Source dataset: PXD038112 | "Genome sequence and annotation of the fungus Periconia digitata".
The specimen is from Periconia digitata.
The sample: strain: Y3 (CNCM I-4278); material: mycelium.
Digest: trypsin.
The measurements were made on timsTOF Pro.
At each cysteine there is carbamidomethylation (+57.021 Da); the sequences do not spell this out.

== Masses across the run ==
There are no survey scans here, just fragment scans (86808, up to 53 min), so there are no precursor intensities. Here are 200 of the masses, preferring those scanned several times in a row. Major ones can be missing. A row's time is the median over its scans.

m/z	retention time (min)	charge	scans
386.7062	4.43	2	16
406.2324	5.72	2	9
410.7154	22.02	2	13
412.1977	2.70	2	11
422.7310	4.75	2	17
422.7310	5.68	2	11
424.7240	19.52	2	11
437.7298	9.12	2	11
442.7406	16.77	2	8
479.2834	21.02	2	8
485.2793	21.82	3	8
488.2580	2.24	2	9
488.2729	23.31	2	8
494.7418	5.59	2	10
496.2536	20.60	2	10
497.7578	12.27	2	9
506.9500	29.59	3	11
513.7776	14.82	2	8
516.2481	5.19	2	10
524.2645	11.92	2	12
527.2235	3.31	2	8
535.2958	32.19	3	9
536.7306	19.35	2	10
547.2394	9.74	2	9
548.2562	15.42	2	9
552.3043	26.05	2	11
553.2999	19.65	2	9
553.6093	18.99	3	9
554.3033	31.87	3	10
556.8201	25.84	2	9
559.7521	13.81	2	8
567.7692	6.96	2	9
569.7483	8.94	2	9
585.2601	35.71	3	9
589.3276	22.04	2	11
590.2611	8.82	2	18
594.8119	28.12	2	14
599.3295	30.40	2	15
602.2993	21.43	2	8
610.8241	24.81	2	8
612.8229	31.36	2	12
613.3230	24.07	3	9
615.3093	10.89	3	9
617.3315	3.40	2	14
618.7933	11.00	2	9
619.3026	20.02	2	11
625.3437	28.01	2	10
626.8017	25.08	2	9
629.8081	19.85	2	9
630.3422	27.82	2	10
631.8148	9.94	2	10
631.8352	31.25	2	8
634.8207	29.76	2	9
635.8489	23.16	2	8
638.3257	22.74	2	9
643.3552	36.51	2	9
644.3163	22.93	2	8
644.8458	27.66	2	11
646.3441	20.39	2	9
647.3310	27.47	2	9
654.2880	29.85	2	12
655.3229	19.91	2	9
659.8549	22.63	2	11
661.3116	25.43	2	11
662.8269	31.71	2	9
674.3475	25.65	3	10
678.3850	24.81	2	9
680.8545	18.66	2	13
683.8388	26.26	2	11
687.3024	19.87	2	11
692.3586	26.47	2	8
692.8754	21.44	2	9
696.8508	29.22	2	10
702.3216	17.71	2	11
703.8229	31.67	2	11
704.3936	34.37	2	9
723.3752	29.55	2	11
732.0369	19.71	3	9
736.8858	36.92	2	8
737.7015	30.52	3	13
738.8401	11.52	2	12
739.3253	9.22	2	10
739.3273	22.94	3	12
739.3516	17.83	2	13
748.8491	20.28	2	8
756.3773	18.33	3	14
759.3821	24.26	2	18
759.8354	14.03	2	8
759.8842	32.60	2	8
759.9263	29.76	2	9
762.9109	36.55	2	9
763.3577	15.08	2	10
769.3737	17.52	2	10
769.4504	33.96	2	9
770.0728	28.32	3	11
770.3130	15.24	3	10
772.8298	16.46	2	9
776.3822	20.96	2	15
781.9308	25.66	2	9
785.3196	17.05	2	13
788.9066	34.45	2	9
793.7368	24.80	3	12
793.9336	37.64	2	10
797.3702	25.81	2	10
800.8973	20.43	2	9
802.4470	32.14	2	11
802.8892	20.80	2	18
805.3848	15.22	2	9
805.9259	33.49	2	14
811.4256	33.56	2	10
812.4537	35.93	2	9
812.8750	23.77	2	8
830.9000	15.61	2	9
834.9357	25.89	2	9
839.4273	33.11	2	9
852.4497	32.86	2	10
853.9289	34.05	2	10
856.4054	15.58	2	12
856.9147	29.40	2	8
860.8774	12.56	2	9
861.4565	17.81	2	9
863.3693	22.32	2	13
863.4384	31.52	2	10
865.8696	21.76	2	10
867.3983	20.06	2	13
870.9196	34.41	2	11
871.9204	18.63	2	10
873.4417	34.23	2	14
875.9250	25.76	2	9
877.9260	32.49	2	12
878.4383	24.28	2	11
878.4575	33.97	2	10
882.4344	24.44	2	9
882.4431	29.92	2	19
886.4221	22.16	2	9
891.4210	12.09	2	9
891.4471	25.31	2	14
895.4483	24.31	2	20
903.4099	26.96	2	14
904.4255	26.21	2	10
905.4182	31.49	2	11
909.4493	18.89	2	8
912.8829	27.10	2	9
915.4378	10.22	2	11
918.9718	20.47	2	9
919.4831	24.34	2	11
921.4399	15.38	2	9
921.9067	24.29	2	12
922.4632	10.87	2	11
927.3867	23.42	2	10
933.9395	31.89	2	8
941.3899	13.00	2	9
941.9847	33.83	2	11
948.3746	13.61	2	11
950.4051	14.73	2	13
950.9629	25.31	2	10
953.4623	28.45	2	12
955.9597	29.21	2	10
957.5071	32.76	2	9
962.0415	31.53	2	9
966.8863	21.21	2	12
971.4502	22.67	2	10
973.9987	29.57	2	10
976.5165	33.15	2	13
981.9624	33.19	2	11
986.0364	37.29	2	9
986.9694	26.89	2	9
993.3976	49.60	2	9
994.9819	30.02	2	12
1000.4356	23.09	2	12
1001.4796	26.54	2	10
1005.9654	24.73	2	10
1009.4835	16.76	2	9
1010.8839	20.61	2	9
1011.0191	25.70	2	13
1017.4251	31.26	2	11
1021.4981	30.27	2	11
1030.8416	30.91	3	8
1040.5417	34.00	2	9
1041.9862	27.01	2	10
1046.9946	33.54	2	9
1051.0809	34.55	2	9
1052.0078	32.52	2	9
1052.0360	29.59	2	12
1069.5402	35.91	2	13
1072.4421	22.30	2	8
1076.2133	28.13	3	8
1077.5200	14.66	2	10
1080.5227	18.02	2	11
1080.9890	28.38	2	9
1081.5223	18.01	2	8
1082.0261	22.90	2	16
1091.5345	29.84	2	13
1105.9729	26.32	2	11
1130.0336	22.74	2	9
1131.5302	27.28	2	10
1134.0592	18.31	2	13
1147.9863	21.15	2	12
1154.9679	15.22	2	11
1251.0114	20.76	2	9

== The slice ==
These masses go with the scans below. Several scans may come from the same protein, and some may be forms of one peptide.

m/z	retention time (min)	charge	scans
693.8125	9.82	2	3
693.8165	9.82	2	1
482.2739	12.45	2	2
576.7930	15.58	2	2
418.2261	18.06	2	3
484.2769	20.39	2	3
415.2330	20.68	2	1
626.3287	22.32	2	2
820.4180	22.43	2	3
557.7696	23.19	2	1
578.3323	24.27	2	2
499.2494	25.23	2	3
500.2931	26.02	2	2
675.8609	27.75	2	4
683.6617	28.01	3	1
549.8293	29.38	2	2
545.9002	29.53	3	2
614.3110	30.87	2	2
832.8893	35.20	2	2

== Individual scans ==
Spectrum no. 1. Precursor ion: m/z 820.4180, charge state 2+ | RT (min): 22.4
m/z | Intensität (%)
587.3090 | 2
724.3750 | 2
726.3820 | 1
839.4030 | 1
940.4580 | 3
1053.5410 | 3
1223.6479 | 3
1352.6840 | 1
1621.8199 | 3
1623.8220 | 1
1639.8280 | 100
Marked peaks:
724.3750,y6
839.4030,y7
940.4580,y8
1223.6479,y11
1352.6840,y12
726.3820,y13++
587.3090,b6
1053.5410,b10
1639.8280,precursor
Peptide call: STVEGIITDHVNAQR
Est. probability: 90%

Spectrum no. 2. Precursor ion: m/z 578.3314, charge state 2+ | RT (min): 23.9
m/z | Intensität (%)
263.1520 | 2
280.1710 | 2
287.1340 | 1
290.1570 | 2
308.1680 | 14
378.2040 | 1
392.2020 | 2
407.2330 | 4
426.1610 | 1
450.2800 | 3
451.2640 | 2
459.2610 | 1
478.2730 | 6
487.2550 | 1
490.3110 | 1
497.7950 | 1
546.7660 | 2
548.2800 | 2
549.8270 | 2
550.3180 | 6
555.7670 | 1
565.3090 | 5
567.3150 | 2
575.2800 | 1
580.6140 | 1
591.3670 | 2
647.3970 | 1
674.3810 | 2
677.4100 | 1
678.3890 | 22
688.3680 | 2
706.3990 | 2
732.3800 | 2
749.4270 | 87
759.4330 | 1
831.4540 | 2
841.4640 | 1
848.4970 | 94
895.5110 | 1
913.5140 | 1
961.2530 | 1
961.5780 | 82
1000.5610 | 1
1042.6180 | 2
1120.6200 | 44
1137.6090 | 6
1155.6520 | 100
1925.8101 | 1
Marked peaks:
451.2640,y3
565.3090,y4
678.3890,y5
749.4270,y6
848.4970,y7
961.5780,y8
549.8270,y9++
308.1680,b3
407.2330,b4
478.2730,b5
591.3670,b6
548.2800,y4-NH3
831.4540,y7-NH3
290.1570,b3-H2O
688.3680,b7-NH3
280.1710,a3
450.2800,a5
1155.6520,precursor
Peptide call: GHLVALNYLR
Est. probability: 99%

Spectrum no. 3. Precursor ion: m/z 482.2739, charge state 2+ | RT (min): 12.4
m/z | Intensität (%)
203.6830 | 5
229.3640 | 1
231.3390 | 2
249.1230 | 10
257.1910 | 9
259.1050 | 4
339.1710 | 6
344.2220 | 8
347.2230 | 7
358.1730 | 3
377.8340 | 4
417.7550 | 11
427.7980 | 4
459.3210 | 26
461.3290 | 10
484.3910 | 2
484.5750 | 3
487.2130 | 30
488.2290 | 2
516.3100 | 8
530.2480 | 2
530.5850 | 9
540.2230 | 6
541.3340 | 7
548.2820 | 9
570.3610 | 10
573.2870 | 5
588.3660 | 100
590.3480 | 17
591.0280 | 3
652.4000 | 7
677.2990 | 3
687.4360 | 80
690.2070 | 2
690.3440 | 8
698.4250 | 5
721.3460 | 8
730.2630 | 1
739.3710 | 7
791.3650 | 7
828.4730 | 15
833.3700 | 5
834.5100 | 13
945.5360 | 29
Marked peaks:
459.3210,y4
588.3660,y5
687.4360,y6
344.2220,y6++
834.5100,y7
417.7550,y7++
570.3610,y5-H2O
259.1050,b2-H2O
358.1730,b3-H2O
487.2130,b4-H2O
249.1230,a2
Peptide call: EFVEAIKK
Est. probability: 95%

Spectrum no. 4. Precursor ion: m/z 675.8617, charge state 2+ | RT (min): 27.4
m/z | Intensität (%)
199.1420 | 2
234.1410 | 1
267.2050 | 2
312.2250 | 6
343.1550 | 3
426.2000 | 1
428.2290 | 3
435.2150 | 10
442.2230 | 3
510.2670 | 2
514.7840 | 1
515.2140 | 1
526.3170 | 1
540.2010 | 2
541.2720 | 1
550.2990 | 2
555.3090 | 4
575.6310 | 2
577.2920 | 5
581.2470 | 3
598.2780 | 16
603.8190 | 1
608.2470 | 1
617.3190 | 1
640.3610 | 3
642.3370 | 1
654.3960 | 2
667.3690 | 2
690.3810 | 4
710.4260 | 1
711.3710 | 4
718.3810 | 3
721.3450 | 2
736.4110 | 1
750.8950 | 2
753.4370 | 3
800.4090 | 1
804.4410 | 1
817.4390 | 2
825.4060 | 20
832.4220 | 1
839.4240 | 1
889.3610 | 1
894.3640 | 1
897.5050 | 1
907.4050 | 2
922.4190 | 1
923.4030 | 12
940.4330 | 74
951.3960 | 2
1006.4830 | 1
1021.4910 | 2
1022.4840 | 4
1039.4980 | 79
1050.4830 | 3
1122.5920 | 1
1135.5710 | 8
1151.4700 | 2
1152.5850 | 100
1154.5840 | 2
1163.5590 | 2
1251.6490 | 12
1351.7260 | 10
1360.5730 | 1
Marked peaks:
234.1410,y2
435.2150,y4
598.2780,y5
711.3710,y6
825.4060,y7
940.4330,y8
1039.4980,y9
1152.5850,y10
1251.6490,y11
199.1420,b2
312.2250,b3
526.3170,b5
640.3610,b6
753.4370,b7
581.2470,y5-NH3
922.4190,y8-H2O
923.4030,y8-NH3
1021.4910,y9-H2O
1022.4840,y9-NH3
1135.5710,y10-NH3
617.3190,y11-H2O++
736.4110,b7-NH3
442.2230,IVDN internal
Peptide call: VVIVDNLYNSSK
Est. probability: 99%

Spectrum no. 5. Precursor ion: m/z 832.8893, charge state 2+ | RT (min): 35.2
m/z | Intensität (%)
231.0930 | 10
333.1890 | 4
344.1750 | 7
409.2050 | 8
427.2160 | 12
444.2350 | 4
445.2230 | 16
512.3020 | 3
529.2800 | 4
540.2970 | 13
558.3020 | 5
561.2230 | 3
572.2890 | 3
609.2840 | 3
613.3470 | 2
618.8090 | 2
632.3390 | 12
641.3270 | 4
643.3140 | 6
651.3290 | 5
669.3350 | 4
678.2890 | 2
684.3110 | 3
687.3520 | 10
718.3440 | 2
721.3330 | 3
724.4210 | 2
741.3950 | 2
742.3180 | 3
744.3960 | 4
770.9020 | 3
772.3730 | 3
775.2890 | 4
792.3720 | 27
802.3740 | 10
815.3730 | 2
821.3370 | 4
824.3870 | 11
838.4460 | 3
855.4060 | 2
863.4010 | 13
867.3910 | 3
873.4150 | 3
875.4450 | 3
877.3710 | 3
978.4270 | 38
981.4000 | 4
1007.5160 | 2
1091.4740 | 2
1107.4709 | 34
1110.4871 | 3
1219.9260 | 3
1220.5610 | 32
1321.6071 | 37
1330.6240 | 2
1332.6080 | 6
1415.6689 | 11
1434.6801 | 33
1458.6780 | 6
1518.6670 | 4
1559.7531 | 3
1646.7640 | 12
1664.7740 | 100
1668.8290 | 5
Marked peaks:
333.1890,y2
632.3390,y5
792.3720,y6
863.4010,y7
978.4270,y8
1107.4709,y9
1220.5610,y10
1321.6071,y11
1434.6801,y12
231.0930,b2
344.1750,b3
445.2230,b4
558.3020,b5
687.3520,b6
802.3740,b7
873.4150,b8
1332.6080,b12
1518.6670,b13
427.2160,b4-H2O
540.2970,b5-H2O
669.3350,b6-H2O
855.4060,b8-H2O
824.3870,precursor-NH3++
1664.7740,precursor
Peptide call: TELTLEDACADLWK
Est. probability: 99%

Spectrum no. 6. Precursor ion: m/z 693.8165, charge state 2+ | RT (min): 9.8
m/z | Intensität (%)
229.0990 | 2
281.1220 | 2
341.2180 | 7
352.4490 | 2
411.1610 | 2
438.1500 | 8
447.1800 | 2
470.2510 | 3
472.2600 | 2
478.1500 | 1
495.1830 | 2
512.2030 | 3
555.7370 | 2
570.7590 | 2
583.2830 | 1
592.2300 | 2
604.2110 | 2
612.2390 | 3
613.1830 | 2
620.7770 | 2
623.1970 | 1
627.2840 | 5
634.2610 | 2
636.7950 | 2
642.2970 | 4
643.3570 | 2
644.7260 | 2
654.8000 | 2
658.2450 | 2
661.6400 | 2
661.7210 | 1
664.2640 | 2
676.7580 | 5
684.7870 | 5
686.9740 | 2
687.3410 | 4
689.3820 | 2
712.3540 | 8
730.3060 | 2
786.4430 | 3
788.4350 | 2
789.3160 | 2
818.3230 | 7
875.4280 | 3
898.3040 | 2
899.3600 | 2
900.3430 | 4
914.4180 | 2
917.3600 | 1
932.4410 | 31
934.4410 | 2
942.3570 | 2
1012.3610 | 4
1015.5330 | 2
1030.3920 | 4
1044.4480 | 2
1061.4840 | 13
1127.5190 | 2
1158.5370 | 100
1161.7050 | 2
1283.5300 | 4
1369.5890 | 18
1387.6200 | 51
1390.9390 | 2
Marked peaks:
341.2180,y3
470.2510,y4
712.3540,y6
875.4280,y7
932.4410,y8
1061.4840,y9
1158.5370,y10
636.7950,y11++
512.2030,b5
789.3160,b7
917.3600,b8
914.4180,y8-H2O
1044.4480,y9-NH3
570.7590,y10-H2O++
495.1830,b5-NH3
658.2450,b6-NH3
899.3600,b8-H2O
900.3430,b8-NH3
Peptide call: NNPEGYNQEPPK
Est. probability: 99%

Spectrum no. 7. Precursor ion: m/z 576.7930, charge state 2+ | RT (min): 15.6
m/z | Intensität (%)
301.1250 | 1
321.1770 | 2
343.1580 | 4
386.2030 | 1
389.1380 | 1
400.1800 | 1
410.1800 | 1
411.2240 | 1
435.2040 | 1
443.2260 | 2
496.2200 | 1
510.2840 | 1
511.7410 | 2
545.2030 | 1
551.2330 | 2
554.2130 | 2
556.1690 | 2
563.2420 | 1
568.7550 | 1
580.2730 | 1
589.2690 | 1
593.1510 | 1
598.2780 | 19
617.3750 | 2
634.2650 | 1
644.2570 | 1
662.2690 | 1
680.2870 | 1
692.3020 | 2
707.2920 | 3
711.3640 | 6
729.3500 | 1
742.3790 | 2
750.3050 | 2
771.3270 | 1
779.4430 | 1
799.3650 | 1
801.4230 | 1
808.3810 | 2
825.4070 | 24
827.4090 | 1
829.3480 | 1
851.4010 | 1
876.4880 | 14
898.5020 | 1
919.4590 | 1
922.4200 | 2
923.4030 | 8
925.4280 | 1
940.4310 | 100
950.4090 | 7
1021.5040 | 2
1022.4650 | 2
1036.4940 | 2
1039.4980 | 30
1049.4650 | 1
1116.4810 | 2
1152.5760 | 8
Compared with scan 4, the neutral mass is about 198.14 Da lighter. Shared peaks include scan 4's y5, y6, y7, y8 and y9.
Marked peaks:
321.1770,y3
598.2780,y5
711.3640,y6
825.4070,y7
940.4310,y8
1039.4980,y9
919.4590,b8
580.2730,y5-H2O
808.3810,y7-NH3
922.4200,y8-H2O
923.4030,y8-NH3
1021.5040,y9-H2O
1022.4650,y9-NH3
511.7410,y9-NH3++
343.1580,DNL internal
Peptide call: IVDNLYNSSK
Est. probability: 99%

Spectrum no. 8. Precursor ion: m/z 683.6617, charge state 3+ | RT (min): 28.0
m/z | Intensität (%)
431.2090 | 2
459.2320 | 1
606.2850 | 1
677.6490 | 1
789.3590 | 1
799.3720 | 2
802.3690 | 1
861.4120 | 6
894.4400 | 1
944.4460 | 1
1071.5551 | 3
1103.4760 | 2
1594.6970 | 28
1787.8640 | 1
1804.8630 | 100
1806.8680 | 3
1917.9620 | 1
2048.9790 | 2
Marked peaks:
606.2850,y5
861.4120,y8
431.2090,y8++
1071.5551,y10
1804.8630,y16
1917.9620,y17
789.3590,y14-NH3++
1787.8640,y16-NH3
2048.9790,precursor
Peptide call: MIPIPEHCPIGPTNPYGR
Est. probability: 60%

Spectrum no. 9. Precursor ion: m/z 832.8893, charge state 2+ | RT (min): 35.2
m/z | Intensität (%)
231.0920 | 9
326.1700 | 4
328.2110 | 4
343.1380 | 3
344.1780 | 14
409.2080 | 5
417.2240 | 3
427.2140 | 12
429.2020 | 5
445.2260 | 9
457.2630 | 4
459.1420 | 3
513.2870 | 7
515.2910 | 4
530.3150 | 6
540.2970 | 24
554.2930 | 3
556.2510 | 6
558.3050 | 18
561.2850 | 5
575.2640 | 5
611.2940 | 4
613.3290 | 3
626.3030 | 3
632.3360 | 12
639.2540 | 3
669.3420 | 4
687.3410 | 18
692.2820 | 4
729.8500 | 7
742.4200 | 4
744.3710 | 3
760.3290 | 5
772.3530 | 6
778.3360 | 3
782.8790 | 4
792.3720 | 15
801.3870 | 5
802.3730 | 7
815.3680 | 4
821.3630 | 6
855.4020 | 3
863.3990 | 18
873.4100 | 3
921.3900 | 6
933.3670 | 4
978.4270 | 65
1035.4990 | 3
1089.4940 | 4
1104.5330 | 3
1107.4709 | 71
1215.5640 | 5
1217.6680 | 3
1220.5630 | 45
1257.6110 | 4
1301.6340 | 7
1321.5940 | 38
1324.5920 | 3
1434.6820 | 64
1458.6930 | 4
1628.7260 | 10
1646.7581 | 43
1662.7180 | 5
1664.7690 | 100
Same precursor as scan 5 and at about the same time. Recurring here: that scan's y5, y6, y7, y8, y9, y10, y11 and y12.
Marked peaks:
632.3360,y5
792.3720,y6
863.3990,y7
978.4270,y8
1107.4709,y9
1220.5630,y10
1321.5940,y11
1434.6820,y12
231.0920,b2
344.1780,b3
445.2260,b4
558.3050,b5
687.3410,b6
802.3730,b7
873.4100,b8
326.1700,b3-H2O
427.2140,b4-H2O
540.2970,b5-H2O
669.3420,b6-H2O
855.4020,b8-H2O
530.3150,a5
1664.7690,precursor
457.2630,ELTL internal
Peptide call: TELTLEDACADLWK
Est. probability: 99%

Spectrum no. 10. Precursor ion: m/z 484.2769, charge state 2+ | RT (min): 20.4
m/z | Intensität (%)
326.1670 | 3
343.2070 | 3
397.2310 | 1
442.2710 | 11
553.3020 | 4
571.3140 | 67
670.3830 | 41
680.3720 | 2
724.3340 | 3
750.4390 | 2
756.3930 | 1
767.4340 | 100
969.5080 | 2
Marked peaks:
343.2070,y3
442.2710,y4
571.3140,y5
670.3830,y6
767.4340,y7
553.3020,y5-H2O
326.1670,PVE internal
Peptide call: SLPVEVAPR
Est. probability: 99%

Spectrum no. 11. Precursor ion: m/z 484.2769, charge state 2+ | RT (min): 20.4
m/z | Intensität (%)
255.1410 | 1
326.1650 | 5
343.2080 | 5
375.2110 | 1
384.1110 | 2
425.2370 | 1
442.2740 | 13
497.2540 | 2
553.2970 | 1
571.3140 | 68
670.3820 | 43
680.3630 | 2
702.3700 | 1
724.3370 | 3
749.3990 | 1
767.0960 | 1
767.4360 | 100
The same precursor as scan 10 and at about the same time. Recurring here: that scan's y3, y4, y5, y6 and y7.
Marked peaks:
343.2080,y3
442.2740,y4
571.3140,y5
670.3820,y6
767.4360,y7
255.1410,y2-NH3
375.2110,y7-H2O++
425.2370,PVEV internal
Peptide call: SLPVEVAPR
Est. probability: 99%

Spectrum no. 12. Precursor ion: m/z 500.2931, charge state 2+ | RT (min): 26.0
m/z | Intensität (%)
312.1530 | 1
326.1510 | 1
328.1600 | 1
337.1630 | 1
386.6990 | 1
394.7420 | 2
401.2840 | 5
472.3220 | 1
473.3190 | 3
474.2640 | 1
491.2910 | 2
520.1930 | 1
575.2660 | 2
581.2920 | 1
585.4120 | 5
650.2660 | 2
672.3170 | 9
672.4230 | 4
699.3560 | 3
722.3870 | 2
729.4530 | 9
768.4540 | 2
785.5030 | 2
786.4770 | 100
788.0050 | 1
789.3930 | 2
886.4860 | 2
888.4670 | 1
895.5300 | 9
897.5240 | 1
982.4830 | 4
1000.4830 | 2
Marked peaks:
401.2840,y3
472.3220,y4
729.4530,y7
786.4770,y8
328.1600,b4
491.2910,precursor-H2O++
Peptide call: NVGGSIALLR
Est. probability: 99%

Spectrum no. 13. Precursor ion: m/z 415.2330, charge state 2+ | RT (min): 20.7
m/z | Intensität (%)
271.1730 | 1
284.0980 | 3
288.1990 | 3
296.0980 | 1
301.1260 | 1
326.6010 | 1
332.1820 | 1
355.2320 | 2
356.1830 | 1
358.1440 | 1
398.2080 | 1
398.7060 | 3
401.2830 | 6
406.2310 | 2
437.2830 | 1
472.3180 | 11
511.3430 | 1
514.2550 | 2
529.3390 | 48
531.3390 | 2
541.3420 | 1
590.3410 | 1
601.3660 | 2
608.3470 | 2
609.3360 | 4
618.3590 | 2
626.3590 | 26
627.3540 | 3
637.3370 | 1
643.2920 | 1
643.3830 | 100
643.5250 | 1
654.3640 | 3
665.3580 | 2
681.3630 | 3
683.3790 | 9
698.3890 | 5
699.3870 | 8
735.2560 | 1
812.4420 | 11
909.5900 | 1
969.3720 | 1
Marked peaks:
288.1990,y2
401.2830,y3
472.3180,y4
529.3390,y5
643.3830,y6
301.1260,b2
358.1440,b3
271.1730,y2-NH3
626.3590,y6-NH3
284.0980,b2-NH3
637.3370,b6-H2O
406.2310,precursor-H2O++
355.2320,GALL internal
Peptide call: WNGALLR
Est. probability: 99%

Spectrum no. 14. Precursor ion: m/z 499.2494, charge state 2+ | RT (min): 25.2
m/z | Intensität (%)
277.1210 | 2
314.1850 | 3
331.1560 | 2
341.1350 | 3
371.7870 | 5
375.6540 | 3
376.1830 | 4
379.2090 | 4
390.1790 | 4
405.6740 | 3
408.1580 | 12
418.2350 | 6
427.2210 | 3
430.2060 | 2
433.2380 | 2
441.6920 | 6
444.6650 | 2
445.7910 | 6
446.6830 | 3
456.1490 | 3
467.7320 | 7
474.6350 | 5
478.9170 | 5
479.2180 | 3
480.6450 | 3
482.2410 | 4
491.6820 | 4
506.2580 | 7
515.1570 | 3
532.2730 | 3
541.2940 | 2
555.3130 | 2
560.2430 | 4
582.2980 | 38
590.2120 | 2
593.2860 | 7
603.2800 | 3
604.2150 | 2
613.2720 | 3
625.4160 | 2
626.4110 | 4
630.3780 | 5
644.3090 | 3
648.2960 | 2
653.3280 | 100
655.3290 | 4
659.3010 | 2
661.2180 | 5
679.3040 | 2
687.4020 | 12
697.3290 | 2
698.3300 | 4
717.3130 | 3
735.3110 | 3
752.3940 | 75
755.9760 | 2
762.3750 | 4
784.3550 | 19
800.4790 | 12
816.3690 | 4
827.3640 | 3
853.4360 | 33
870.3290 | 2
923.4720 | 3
Marked peaks:
506.2580,y4
653.3280,y5
752.3940,y6
853.4360,y7
427.2210,y7++
603.2800,b6-H2O
376.1830,VFE internal
Peptide call: GSTVFEMVK
Est. probability: 99%

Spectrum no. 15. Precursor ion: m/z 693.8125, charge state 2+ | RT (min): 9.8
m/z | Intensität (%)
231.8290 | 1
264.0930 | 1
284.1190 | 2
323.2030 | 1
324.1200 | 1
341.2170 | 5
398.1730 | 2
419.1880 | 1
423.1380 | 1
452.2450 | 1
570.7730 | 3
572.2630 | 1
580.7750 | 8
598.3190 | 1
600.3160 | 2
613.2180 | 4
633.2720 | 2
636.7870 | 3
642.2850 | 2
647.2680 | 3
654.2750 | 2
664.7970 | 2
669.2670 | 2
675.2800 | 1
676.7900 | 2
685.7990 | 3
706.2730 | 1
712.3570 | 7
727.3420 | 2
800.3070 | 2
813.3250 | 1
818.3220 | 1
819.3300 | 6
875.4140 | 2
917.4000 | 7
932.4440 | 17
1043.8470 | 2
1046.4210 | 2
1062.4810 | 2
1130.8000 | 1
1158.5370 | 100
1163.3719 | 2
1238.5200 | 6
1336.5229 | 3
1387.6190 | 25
The same precursor as scan 6 and at about the same time. Recurring here: scan 6's y3, y6, y7, y8, y10 and y11++.
Marked peaks:
341.2170,y3
598.3190,y5
712.3570,y6
875.4140,y7
932.4440,y8
1158.5370,y10
636.7870,y11++
675.2800,b6
1046.4210,b9
452.2450,y4-H2O
570.7730,y10-H2O++
Peptide call: NNPEGYNQEPPK
Est. probability: 99%

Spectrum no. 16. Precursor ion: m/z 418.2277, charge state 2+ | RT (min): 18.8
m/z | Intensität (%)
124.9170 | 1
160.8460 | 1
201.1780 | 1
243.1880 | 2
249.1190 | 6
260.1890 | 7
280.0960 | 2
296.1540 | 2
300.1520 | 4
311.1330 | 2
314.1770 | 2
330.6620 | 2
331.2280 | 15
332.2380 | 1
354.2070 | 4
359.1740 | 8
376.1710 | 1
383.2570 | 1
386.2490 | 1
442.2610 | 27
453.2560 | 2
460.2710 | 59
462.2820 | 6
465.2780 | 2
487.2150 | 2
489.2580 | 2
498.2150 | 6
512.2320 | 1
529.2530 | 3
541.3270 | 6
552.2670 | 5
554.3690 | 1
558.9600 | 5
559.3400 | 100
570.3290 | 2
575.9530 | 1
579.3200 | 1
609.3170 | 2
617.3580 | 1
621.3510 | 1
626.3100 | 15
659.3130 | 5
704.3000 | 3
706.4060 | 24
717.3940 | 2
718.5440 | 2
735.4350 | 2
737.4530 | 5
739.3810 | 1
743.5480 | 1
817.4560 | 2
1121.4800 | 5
Compared with scan 3, this peptide measures about 128.09 Da lighter. Moved by the same mass: scan 3's y4 to 331.2280 (y3 here), y5 to 460.2710 (y4 here), y6 to 559.3400 (y5 here), y7 to 706.4060 (y6 here).
Marked peaks:
331.2280,y3
460.2710,y4
559.3400,y5
706.4060,y6
442.2610,y4-H2O
541.3270,y5-H2O
487.2150,b4-H2O
249.1190,a2
Peptide call: EFVEAIK
Est. probability: 70%

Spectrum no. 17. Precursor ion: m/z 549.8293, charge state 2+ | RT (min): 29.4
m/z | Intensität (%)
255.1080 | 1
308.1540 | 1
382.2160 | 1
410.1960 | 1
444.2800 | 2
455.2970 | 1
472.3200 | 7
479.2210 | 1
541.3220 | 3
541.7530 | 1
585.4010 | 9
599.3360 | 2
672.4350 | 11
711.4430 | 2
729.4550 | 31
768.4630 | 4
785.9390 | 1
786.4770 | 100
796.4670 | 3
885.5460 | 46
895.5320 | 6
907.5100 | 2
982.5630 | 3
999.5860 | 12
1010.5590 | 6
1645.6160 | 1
Against scan 12, the neutral mass is about 99.07 Da heavier. Recurring here: scan 12's y4, y7 and y8.
Marked peaks:
472.3200,y4
585.4010,y5
672.4350,y6
729.4550,y7
786.4770,y8
885.5460,y9
999.5860,y10
455.2970,y4-NH3
711.4430,y7-H2O
768.4630,y8-H2O
982.5630,y10-NH3
410.1960,b5-NH3
907.5100,b10-NH3
541.3220,precursor-NH3++
Peptide call: VNVGGSIALLR
Est. probability: 99%

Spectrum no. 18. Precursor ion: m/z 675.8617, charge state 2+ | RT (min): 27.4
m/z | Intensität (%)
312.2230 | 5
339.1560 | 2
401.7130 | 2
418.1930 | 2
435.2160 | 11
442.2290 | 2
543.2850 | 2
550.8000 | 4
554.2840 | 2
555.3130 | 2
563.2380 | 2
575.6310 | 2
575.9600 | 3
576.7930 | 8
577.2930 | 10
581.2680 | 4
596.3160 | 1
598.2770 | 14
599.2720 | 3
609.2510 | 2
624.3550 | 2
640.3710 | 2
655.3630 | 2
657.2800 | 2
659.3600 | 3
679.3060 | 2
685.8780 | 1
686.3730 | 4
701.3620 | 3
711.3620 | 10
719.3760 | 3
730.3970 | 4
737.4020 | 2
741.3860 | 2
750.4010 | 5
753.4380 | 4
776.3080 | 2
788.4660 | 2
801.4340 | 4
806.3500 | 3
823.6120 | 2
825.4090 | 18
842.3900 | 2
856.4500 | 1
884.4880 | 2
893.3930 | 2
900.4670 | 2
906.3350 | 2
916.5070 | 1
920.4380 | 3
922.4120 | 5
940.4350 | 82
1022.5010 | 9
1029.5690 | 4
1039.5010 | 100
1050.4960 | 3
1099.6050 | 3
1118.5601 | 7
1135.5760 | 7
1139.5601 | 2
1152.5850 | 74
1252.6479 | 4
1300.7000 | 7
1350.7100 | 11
Same precursor as scan 4 and at about the same time. The peaks in common include that scan's b7, y4, y5, y6, y7, y8, y9 and y10.
Marked peaks:
435.2160,y4
598.2770,y5
711.3620,y6
825.4090,y7
940.4350,y8
1039.5010,y9
1152.5850,y10
576.7930,y10++
312.2230,b3
640.3710,b6
753.4380,b7
916.5070,b8
418.1930,y4-NH3
922.4120,y8-H2O
1135.5760,y10-NH3
1350.7100,precursor
442.2290,IVDN internal
577.2930,y10++ M+1
Peptide call: VVIVDNLYNSSK
Est. probability: 99%

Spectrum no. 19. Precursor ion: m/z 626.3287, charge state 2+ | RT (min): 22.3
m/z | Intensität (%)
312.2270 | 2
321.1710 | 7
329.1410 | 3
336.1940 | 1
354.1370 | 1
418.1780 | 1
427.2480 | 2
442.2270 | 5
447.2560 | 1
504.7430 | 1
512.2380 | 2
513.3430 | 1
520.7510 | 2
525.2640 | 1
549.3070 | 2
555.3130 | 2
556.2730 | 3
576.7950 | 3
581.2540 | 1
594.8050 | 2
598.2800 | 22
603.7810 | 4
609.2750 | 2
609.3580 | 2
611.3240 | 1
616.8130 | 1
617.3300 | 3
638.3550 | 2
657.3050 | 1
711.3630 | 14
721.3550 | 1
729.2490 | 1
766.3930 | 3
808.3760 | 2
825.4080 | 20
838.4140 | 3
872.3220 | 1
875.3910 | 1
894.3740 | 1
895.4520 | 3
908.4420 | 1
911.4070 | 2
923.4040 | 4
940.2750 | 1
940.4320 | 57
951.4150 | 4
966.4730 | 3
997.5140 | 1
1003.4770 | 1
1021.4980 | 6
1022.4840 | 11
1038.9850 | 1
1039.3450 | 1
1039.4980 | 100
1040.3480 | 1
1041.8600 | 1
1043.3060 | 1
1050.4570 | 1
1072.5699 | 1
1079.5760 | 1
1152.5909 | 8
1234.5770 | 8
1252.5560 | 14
Compared with scan 4, this peptide measures about 99.07 Da lighter. Shared peaks include that scan's y5, y6, y7, y8, y9 and y10. Moved by the same mass: scan 4's b5 to 427.2480 (b4 here).
Marked peaks:
321.1710,y3
598.2800,y5
711.3630,y6
825.4080,y7
940.4320,y8
1039.4980,y9
1152.5909,y10
576.7950,y10++
312.2270,b3
427.2480,b4
581.2540,y5-NH3
808.3760,y7-NH3
923.4040,y8-NH3
1021.4980,y9-H2O
1022.4840,y9-NH3
617.3300,precursor-H2O++
329.1410,VDN internal
442.2270,IVDN internal
Peptide call: VIVDNLYNSSK
Est. probability: 99%

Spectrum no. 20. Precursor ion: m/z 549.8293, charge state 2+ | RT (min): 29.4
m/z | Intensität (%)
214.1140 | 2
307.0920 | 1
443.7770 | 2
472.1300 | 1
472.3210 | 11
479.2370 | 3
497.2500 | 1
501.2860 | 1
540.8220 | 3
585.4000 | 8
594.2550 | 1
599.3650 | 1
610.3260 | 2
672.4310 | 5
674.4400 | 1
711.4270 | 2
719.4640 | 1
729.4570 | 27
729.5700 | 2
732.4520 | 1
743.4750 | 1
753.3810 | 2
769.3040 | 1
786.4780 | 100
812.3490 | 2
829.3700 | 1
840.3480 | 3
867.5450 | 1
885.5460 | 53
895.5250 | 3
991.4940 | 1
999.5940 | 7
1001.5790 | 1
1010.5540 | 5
The same precursor as scan 17 and at about the same time. Shared peaks include that scan's y4, y5, y6, y7, y8, y9 and y10.
Marked peaks:
472.3210,y4
585.4000,y5
672.4310,y6
729.4570,y7
786.4780,y8
885.5460,y9
999.5940,y10
214.1140,b2
540.8220,precursor-H2O++
Peptide call: VNVGGSIALLR
Est. probability: 99%

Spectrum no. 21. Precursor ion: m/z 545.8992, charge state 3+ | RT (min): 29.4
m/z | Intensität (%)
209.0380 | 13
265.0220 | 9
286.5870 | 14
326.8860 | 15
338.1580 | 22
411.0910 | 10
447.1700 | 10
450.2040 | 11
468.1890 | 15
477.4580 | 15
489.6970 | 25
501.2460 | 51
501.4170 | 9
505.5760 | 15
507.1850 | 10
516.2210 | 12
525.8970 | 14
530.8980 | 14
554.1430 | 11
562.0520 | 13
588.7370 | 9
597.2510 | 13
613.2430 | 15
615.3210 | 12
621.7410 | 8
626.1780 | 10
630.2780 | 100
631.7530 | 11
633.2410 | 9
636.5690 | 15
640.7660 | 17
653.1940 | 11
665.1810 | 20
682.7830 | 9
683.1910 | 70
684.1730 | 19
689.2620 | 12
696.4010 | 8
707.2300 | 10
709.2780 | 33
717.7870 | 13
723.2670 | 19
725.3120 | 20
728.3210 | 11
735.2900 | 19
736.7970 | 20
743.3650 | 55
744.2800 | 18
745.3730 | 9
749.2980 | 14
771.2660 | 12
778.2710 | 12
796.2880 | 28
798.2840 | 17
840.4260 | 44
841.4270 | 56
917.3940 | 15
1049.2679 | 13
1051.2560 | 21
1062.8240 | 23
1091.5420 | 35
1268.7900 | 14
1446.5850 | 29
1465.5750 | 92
Marked peaks:
501.2460,y3
683.1910,y4
796.2880,y5
447.1700,y6++
1465.5750,y12
630.2780,b7
743.3650,b8
840.4260,b9
665.1810,y4-H2O
778.2710,y5-H2O
631.7530,y10-NH3++
Peptide call: AVGESGEIPLEYYR with an iron(III) ion in place of three protons (+52.911 Da) (unlocalised)
Est. probability: 40%

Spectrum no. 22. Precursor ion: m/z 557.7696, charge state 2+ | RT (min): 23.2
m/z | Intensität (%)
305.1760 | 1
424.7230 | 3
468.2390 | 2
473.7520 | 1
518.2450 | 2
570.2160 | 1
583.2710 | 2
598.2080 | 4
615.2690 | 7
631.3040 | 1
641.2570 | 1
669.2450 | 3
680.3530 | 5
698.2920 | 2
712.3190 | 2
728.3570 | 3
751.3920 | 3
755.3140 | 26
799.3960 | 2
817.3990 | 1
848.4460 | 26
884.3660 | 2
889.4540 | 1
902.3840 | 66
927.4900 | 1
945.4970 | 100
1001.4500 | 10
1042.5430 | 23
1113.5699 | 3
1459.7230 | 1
Marked peaks:
305.1760,y3
468.2390,y4
583.2710,y5
698.2920,y6
755.3140,y7
902.3840,y8
1001.4500,y9
884.3660,y8-H2O
Peptide call: LVFGDDYASK
Est. probability: 99%

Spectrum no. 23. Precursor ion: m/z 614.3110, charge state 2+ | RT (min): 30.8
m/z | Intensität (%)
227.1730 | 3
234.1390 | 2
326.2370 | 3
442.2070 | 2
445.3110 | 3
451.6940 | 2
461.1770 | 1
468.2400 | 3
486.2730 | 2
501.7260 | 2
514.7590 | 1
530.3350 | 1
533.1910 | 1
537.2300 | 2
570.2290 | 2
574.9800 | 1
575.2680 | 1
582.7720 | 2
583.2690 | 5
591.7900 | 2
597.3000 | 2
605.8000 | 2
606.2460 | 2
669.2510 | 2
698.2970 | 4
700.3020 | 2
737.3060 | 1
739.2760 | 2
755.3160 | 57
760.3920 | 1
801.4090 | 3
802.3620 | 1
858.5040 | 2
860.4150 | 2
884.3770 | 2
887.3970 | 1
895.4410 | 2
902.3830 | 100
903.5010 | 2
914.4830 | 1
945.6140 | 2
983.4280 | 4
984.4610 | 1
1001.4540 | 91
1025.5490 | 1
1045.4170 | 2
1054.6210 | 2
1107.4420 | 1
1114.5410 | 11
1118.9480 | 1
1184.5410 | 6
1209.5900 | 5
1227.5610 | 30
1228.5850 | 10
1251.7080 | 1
Relative to scan 22, this peptide measures about 113.08 Da heavier. Shared peaks include that scan's y4, y5, y6, y7, y8 and y9.
Marked peaks:
234.1390,y2
468.2400,y4
583.2690,y5
698.2970,y6
755.3160,y7
902.3830,y8
451.6940,y8++
1001.4540,y9
1114.5410,y10
227.1730,b2
326.2370,b3
530.3350,b5
760.3920,b7
737.3060,y7-H2O
884.3770,y8-H2O
983.4280,y9-H2O
605.8000,precursor-NH3++
Peptide call: LLVFGDDYASK
Est. probability: 99%

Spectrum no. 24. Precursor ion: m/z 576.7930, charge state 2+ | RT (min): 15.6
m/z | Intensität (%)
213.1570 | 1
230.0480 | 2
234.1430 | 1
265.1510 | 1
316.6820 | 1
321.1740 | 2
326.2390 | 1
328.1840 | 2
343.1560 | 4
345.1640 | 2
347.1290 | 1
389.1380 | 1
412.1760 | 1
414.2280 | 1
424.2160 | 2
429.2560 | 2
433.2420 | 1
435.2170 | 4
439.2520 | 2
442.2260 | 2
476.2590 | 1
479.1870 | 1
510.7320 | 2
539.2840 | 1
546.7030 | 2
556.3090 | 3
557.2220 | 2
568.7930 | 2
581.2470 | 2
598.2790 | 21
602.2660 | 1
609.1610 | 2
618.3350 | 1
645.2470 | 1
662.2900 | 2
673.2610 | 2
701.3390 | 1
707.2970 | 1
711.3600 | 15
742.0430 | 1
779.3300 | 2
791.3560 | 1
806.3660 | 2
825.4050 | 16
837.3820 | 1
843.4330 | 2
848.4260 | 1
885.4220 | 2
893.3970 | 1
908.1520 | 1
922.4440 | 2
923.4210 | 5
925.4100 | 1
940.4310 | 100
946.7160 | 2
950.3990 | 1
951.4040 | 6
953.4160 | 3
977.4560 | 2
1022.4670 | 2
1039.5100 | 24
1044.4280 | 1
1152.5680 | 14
Same precursor as scan 7 and at about the same time. Recurring here: that scan's y3, y5, y6, y7 and y8.
Marked peaks:
234.1430,y2
321.1740,y3
435.2170,y4
598.2790,y5
711.3600,y6
825.4050,y7
940.4310,y8
213.1570,b2
328.1840,b3
442.2260,b4
581.2470,y5-NH3
1022.4670,y9-NH3
424.2160,b4-H2O
701.3390,b6-NH3
414.2280,a4
343.1560,DNL internal
Peptide call: IVDNLYNSSK
Est. probability: 99%

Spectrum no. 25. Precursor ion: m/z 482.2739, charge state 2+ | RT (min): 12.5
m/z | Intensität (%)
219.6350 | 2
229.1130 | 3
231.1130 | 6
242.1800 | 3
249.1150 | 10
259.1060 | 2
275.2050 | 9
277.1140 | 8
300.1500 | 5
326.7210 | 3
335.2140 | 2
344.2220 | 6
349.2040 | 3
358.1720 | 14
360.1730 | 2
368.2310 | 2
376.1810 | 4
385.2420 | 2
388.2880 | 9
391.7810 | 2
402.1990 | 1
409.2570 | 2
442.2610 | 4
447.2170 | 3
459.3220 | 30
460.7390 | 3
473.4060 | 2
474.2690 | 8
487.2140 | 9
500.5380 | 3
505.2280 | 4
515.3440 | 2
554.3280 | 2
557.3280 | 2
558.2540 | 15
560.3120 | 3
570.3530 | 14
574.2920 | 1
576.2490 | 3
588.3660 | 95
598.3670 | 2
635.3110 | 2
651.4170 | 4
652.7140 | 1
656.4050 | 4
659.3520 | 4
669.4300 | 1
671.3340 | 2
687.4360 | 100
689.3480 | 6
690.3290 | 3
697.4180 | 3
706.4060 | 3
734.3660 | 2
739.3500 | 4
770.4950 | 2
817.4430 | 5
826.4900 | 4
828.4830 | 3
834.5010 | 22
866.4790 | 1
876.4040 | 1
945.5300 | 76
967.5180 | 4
Same precursor as scan 3 and at about the same time. The peaks in common include scan 3's y4, y5, y6, y6++ and y7.
Marked peaks:
275.2050,y2
388.2880,y3
459.3220,y4
588.3660,y5
687.4360,y6
344.2220,y6++
834.5010,y7
277.1140,b2
376.1810,b3
505.2280,b4
689.3480,b6
817.4430,b7
570.3530,y5-H2O
669.4300,y6-H2O
335.2140,y6-H2O++
259.1060,b2-H2O
358.1720,b3-H2O
487.2140,b4-H2O
558.2540,b5-H2O
671.3340,b6-H2O
300.1500,VEA internal
442.2610,EAIK internal
447.2170,FVEA internal
Peptide call: EFVEAIKK
Est. probability: 99%

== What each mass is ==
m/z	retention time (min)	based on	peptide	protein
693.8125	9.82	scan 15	NNPEGYNQEPPK	NAD-dependent epimerase/dehydratase domain-containing protein (A0A9W4XKY6)
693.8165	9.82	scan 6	NNPEGYNQEPPK	NAD-dependent epimerase/dehydratase domain-containing protein (A0A9W4XKY6)
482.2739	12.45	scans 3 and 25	EFVEAIKK	NAD-dependent epimerase/dehydratase domain-containing protein (A0A9W4XKY6)
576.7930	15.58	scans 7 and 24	IVDNLYNSSK	NAD-dependent epimerase/dehydratase domain-containing protein (A0A9W4XKY6)
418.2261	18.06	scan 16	EFVEAIK (uncertain)	NAD-dependent epimerase/dehydratase domain-containing protein (A0A9W4XKY6), if the peptide is right
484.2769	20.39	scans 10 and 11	SLPVEVAPR	NAD-dependent epimerase/dehydratase domain-containing protein (A0A9W4XKY6)
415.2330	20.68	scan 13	WNGALLR	NAD-dependent epimerase/dehydratase domain-containing protein (A0A9W4XKY6)
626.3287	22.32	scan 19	VIVDNLYNSSK	NAD-dependent epimerase/dehydratase domain-containing protein (A0A9W4XKY6)
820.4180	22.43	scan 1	STVEGIITDHVNAQR	NAD-dependent epimerase/dehydratase domain-containing protein (A0A9W4XKY6)
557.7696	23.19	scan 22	LVFGDDYASK	NAD-dependent epimerase/dehydratase domain-containing protein (A0A9W4XKY6)
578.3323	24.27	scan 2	GHLVALNYLR	NAD-dependent epimerase/dehydratase domain-containing protein (A0A9W4XKY6)
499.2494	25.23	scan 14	GSTVFEMVK	NAD-dependent epimerase/dehydratase domain-containing protein (A0A9W4XKY6)
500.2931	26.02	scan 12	NVGGSIALLR	NAD-dependent epimerase/dehydratase domain-containing protein (A0A9W4XKY6)
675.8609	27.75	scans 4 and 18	VVIVDNLYNSSK	NAD-dependent epimerase/dehydratase domain-containing protein (A0A9W4XKY6)
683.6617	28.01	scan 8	MIPIPEHCPIGPTNPYGR (uncertain)	NAD-dependent epimerase/dehydratase domain-containing protein (A0A9W4XKY6), if the peptide is right
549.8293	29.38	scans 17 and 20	VNVGGSIALLR	NAD-dependent epimerase/dehydratase domain-containing protein (A0A9W4XKY6)
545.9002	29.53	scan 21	AVGESGEIPLEYYR with an iron(III) ion in place of three protons (+52.911 Da); the site is not settled (only a guess)	NAD-dependent epimerase/dehydratase domain-containing protein (A0A9W4XKY6), if the peptide is right
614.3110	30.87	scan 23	LLVFGDDYASK	NAD-dependent epimerase/dehydratase domain-containing protein (A0A9W4XKY6)
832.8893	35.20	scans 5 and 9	TELTLEDACADLWK	NAD-dependent epimerase/dehydratase domain-containing protein (A0A9W4XKY6)

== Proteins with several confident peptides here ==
- Scans 1, 2, 3, 4, 5, 6, 7, 9, 10, 11, 12, 13, 14, 15, 17, 18, 19, 20, 22, 23, 24 and 25: 15 peptides of NAD-dependent epimerase/dehydratase domain-containing protein (PDIGIT_LOCUS1920, A0A9W4XKY6). These scans cover residues 97-108, 170-180, 228-242, 257-263, 302-312, 329-338, 354-362, 371-379, 402-415 and 419-438 of its 440 residues. Scans 8, 16 and 21 may belong here too.